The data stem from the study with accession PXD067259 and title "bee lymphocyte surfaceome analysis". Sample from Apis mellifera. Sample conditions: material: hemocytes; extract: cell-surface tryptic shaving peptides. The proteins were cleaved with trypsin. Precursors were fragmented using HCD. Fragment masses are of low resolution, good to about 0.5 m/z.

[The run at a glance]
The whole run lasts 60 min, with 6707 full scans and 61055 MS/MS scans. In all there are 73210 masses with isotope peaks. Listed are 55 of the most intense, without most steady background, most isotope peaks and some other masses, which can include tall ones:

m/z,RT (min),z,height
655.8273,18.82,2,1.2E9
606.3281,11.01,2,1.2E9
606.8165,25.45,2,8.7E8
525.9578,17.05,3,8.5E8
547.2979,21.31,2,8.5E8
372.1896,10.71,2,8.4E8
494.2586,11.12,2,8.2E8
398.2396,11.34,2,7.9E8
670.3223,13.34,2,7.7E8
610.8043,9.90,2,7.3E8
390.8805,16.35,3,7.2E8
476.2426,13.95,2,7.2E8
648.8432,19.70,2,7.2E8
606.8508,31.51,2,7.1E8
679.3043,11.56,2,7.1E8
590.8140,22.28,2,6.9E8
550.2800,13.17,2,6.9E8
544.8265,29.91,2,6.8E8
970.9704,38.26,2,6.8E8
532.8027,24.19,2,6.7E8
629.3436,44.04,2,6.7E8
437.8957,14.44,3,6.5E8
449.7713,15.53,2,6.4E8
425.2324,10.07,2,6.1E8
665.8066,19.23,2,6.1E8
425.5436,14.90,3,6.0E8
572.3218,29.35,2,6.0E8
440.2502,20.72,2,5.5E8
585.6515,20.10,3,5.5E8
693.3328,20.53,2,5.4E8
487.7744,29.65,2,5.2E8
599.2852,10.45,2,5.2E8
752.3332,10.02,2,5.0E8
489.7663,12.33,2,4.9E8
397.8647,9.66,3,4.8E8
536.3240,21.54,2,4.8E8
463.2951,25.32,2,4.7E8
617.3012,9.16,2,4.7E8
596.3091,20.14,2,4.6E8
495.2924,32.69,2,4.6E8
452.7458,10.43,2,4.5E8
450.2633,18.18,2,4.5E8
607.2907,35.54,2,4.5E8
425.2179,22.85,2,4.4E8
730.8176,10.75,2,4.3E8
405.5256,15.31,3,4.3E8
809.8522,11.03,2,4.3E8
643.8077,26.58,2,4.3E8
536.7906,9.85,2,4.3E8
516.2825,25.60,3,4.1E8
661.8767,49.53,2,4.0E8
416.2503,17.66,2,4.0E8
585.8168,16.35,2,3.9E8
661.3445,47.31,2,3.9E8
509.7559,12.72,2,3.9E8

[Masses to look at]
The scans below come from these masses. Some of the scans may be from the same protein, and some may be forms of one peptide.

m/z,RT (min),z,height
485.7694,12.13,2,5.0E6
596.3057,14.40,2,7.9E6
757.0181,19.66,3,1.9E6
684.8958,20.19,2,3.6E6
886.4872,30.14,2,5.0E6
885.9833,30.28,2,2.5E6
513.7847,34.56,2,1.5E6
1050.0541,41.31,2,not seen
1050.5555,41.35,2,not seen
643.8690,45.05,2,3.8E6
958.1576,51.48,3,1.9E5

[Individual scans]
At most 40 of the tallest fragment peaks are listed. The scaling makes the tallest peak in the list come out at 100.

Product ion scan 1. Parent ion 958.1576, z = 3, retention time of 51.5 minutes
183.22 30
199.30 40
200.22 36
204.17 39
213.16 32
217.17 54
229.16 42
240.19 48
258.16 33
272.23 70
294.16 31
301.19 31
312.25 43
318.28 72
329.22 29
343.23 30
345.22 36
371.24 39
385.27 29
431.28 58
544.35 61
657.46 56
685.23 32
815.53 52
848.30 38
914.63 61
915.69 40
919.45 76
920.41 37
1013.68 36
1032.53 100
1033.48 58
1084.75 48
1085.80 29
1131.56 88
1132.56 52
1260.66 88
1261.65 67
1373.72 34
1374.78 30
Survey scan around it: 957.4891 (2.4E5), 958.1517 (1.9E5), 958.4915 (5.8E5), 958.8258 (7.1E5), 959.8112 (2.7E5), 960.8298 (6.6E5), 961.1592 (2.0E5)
Labelled peaks: 204.17 y2+, 318.28 y3+, 431.28 y4+, 544.35 y5+, 657.46 y6+, 329.22 y6++, 815.53 y8+, 914.63 y9+, 1013.68 y10+, 1084.75 y11+, 685.23 b6+, 343.23 b6++, 848.30 b7+, 919.45 b8+, 1032.53 b9+, 1131.56 b10+, 1260.66 b11+, 1373.72 b12+, 915.69 y9+ M+1, 920.41 b8+ M+1, 1033.48 b9+ M+1, 1085.80 y11+ M+1, 1132.56 b10+ M+1, 1261.65 b11+ M+1, 1374.78 b12+ M+1
Matches:
* DSDTEHYALVELSEQAAVVSALLLNGK - 99%
Source protein: Probable splicing factor, arginine/serine-rich 7 (LOC727299, A0A7M7SQX5)

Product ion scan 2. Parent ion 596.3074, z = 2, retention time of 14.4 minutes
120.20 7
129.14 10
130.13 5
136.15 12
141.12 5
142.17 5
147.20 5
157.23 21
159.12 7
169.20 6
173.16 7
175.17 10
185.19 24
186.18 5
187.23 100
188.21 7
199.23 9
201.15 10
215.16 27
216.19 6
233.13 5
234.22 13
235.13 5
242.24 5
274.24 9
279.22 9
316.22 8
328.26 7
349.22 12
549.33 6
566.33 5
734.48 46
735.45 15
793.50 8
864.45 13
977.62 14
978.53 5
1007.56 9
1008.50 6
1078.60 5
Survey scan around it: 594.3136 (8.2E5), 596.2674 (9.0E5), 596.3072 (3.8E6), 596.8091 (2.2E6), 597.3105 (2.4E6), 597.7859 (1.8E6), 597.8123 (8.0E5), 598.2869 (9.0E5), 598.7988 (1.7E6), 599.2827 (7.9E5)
Labelled peaks: 147.20 y1+, 234.22 y2+, 349.22 y3+, 549.33 y5+, 793.50 y7+, 864.45 y8+, 977.62 y9+, 215.16 b2+, 328.26 b3+, 129.14 y1-H2O+, 187.23 a2+, 978.53 y9+ M+1
Matches:
* TILAEDTVDSK - 98%
Source protein: Uncharacterized protein LOC408724 (LOC408724, A0A7M7TEW4)

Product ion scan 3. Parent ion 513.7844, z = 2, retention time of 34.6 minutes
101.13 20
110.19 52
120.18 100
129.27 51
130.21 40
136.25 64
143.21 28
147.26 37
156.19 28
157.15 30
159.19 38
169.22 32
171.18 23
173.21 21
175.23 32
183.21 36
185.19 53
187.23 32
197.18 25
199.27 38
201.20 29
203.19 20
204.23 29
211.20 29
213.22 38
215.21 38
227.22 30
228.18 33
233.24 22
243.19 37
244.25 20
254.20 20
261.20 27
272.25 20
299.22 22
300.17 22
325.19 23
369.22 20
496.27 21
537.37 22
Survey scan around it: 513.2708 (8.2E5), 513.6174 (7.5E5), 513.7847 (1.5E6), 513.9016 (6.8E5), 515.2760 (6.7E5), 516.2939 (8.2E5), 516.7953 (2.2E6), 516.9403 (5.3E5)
Labelled peaks: 147.26 y1+, 204.23 y2+, 537.37 y5+, 299.22 y3-H2O+, 300.17 y3-NH3+, 325.19 b3-H2O+, 101.13 a1+, 120.18 imm. F, 136.25 imm. Y
Matches:
* QTLFGYLGK - 40%
* none of these - 60%
Source protein: Probable splicing factor, arginine/serine-rich 7 (LOC727299, A0A7M7SQX5), if the peptide is right

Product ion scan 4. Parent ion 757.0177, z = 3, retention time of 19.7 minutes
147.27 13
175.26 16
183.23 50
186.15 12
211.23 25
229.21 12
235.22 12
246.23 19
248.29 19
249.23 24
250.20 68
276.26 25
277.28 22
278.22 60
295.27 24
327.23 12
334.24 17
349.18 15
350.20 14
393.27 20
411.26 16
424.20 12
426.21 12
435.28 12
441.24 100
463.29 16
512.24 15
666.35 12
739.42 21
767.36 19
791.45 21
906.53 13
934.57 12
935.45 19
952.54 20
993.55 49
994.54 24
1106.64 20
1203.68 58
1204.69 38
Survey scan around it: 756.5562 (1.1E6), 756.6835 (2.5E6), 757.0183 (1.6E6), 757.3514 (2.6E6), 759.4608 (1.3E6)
Labelled peaks: 175.26 y1+, 276.26 y2+, 791.45 y6+, 906.53 y7+, 993.55 y8+, 1106.64 y9+, 1203.68 y10+, 441.24 b8++, 952.54 b9+, 739.42 b14++, 327.23 b3-NH3+, 666.35 b6-NH3+, 767.36 b7-NH3+, 934.57 b9-H2O+, 935.45 b9-NH3+, 994.54 y8+ M+1, 1204.69 y10+ M+1
Matches:
* QTNSHDTPAIPLSDQEEETR picked at isotope +1 - 90%
Source protein: Uncharacterized protein LOC100577325 isoform X1 (100577325, A0A7M7GDK4)

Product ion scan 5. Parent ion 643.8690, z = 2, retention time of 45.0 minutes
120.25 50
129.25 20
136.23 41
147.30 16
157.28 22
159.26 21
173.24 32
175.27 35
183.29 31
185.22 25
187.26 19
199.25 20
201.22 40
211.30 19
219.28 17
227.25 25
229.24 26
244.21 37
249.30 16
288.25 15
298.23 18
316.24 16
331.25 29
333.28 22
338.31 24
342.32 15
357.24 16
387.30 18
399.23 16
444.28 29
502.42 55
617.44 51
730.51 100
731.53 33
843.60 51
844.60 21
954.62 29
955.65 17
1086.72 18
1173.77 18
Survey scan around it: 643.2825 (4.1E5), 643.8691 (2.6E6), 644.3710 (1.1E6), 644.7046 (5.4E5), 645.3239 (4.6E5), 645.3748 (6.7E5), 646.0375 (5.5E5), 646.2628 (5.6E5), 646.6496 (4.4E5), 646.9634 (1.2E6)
Labelled peaks: 175.27 y1+, 502.42 y4+, 617.44 y5+, 730.51 y6+, 843.60 y7+, 1086.72 y9+, 1173.77 y10+, 201.22 b2+, 316.24 b3+, 444.28 b4+, 954.62 y8-NH3+, 298.23 b3-H2O+, 173.24 a2+, 288.25 y2+ or a3+, 731.53 y6+ M+1, 844.60 y7+ M+1, 955.65 y8-NH3+ M+1
Matches:
* LSDQIIDTLIR - 99%
Source protein: Programmed cell death protein 6 isoform X1 (408672, A0A7M7KY49)

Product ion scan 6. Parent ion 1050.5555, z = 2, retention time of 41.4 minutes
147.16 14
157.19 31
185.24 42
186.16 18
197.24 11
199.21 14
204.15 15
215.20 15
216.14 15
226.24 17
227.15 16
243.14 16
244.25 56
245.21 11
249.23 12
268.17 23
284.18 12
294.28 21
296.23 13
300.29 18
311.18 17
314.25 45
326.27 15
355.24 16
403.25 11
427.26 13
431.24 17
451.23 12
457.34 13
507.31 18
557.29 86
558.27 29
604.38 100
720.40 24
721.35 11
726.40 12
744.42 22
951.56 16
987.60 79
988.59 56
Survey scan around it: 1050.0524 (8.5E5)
Labelled peaks: 147.16 y1+, 244.25 y2+, 557.29 y5+, 720.40 y6+, 987.60 y9+, 185.24 b2+, 314.25 b3+, 427.26 b4+, 226.24 y2-H2O+, 355.24 y3-H2O+, 296.23 b3-H2O+, 157.19 a2+, 558.27 y5+ M+1, 721.35 y6+ M+1, 988.59 y9+ M+1
Matches:
* ALELTNNGTVVPGLYPSEPK picked at isotope +1 - 90%
Source protein: Probable splicing factor, arginine/serine-rich 7 (LOC727299, A0A7M7SQX5)

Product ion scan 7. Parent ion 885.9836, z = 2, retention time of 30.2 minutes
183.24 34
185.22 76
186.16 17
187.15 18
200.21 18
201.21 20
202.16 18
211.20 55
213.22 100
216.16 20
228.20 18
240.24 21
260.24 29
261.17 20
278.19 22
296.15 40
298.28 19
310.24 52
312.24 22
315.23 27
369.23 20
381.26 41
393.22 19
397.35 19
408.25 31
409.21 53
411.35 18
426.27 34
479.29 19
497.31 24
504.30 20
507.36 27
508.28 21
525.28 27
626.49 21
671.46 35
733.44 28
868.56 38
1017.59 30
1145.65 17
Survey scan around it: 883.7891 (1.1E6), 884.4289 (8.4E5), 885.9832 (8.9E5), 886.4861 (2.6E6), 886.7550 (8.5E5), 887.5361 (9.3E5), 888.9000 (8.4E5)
Labelled peaks: 260.24 y2+, 504.30 y4+, 733.44 y6+, 1017.59 y9+, 1145.65 y10+, 213.22 b2+, 312.24 b3+, 626.49 b6+, 381.26 b4-H2O+, 185.22 a2+
Matches:
* IVVSNLQANVTQEDIK - 90%
Source protein: Uncharacterized protein LOC408724 (LOC408724, A0A7M7TEW4)

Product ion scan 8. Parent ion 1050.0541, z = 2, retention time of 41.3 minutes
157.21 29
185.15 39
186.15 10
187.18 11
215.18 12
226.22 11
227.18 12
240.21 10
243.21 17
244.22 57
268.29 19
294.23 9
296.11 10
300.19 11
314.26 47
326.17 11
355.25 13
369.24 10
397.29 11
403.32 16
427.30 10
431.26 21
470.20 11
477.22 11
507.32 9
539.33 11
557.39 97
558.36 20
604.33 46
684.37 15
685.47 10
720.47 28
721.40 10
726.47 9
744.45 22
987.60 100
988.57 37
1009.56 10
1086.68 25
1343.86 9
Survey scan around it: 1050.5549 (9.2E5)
Labelled peaks: 244.22 y2+, 557.39 y5+, 720.47 y6+, 987.60 y9+, 1086.68 y10+, 1343.86 y13+, 185.15 b2+, 314.26 b3+, 427.30 b4+, 226.22 y2-H2O+, 227.18 y2-NH3+, 355.25 y3-H2O+, 539.33 y5-H2O+, 296.11 b3-H2O+, 157.21 a2+, 558.36 y5+ M+1, 721.40 y6+ M+1, 988.57 y9+ M+1
Matches:
* ALELTNNGTVVPGLYPSEPK - 90%
Source protein: Probable splicing factor, arginine/serine-rich 7 (LOC727299, A0A7M7SQX5)

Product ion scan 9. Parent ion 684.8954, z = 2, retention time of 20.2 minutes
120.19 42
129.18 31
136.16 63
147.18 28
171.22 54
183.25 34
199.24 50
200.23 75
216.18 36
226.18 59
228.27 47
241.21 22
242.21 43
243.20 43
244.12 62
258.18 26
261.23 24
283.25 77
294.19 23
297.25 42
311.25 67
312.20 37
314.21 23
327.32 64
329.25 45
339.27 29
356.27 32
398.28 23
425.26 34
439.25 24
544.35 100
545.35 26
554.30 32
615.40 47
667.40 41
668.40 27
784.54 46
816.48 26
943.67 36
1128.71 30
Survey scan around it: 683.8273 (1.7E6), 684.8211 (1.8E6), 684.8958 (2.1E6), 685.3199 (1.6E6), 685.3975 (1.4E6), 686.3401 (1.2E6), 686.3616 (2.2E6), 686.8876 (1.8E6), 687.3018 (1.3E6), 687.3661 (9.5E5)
Labelled peaks: 147.18 y1+, 544.35 y5+, 615.40 y6+, 943.67 y9+, 199.24 b2+, 327.32 b3+, 129.18 y1-H2O+, 171.22 a2+, 398.28 a4+, 545.35 y5+ M+1
Matches:
* VVQVTNIAPQATK - 99%
Source protein: Probable splicing factor, arginine/serine-rich 7 (LOC727299, A0A7M7SQX5)

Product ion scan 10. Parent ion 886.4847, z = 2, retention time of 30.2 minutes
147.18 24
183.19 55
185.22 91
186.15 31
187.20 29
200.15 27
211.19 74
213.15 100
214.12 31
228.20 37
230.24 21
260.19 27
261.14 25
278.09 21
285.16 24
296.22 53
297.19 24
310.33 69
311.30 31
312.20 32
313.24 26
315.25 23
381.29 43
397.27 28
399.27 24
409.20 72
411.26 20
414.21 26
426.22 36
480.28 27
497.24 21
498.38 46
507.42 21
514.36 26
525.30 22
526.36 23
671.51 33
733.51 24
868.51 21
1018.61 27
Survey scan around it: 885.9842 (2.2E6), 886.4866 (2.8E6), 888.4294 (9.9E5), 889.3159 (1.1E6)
Labelled peaks: 147.18 y1+, 260.19 y2+, 733.51 y6+, 213.15 b2+, 312.20 b3+, 399.27 b4+, 381.29 b4-H2O+, 185.22 a2+
Matches:
* IVVSNLQANVTQEDIK picked at isotope +1 - 75%
* PLTGSTDMKSNLVPAIK - 5%
* none of these - 20%
Source protein: Uncharacterized protein LOC408724 (LOC408724, A0A7M7TEW4), if the peptide is right

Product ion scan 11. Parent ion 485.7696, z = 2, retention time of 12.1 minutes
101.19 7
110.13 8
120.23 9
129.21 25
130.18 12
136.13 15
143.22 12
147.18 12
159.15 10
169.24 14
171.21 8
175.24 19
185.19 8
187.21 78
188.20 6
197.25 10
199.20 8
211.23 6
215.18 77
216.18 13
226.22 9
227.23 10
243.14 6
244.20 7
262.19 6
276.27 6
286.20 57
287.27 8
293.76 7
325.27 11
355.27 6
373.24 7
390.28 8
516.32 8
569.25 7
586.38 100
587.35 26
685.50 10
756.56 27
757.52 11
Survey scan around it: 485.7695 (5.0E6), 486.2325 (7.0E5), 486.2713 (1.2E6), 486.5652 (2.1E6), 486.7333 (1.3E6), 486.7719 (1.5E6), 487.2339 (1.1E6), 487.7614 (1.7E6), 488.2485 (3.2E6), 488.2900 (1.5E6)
Labelled peaks: 175.24 y1+, 262.19 y2+, 390.28 y3+, 586.38 y5+, 293.76 y5++, 685.50 y6+, 756.56 y7+, 215.18 b2+, 286.20 b3+, 244.20 y2-H2O+, 373.24 y3-NH3+, 197.25 b2-H2O+, 187.21 a2+, 587.35 y5+ M+1, 757.52 y7+ M+1
Matches:
* DVAVPVQSR - 99%
Source protein: Probable splicing factor, arginine/serine-rich 7 (LOC727299, A0A7M7SQX5)

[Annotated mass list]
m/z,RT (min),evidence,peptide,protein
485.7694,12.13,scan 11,DVAVPVQSR,"Probable splicing factor, arginine/serine-rich 7 (A0A7M7SQX5)"
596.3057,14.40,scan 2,TILAEDTVDSK,Uncharacterized protein LOC408724 (A0A7M7TEW4)
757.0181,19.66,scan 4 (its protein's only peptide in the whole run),QTNSHDTPAIPLSDQEEETR picked at isotope +1,Uncharacterized protein LOC100577325 isoform X1 (A0A7M7GDK4) (rests on one peptide)
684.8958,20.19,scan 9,VVQVTNIAPQATK,"Probable splicing factor, arginine/serine-rich 7 (A0A7M7SQX5)"
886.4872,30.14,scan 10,IVVSNLQANVTQEDIK picked at isotope +1 (uncertain),"Uncharacterized protein LOC408724 (A0A7M7TEW4), if the peptide is right"
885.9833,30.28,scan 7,IVVSNLQANVTQEDIK,Uncharacterized protein LOC408724 (A0A7M7TEW4)
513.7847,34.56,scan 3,QTLFGYLGK (only a guess),"Probable splicing factor, arginine/serine-rich 7 (A0A7M7SQX5), if the peptide is right"
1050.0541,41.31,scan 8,ALELTNNGTVVPGLYPSEPK,"Probable splicing factor, arginine/serine-rich 7 (A0A7M7SQX5)"
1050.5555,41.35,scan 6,ALELTNNGTVVPGLYPSEPK picked at isotope +1,"Probable splicing factor, arginine/serine-rich 7 (A0A7M7SQX5)"
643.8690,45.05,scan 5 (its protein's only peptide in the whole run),LSDQIIDTLIR,Programmed cell death protein 6 isoform X1 (A0A7M7KY49) (rests on one peptide)
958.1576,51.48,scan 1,DSDTEHYALVELSEQAAVVSALLLNGK,"Probable splicing factor, arginine/serine-rich 7 (A0A7M7SQX5)"

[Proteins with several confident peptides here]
- Scans 1, 6, 8, 9 and 11: 4 peptides of Probable splicing factor, arginine/serine-rich 7 (LOC727299, A0A7M7SQX5). These scans cover residues 8-20, 44-52, 96-115 and 201-227 of its 486 residues. Scan 3 may belong here too.
- Scans 2 and 7: 2 peptides of Uncharacterized protein LOC408724 (LOC408724, A0A7M7TEW4). These scans cover residues 260-270 and 317-332 of its 427 residues. Scan 10 may belong here too.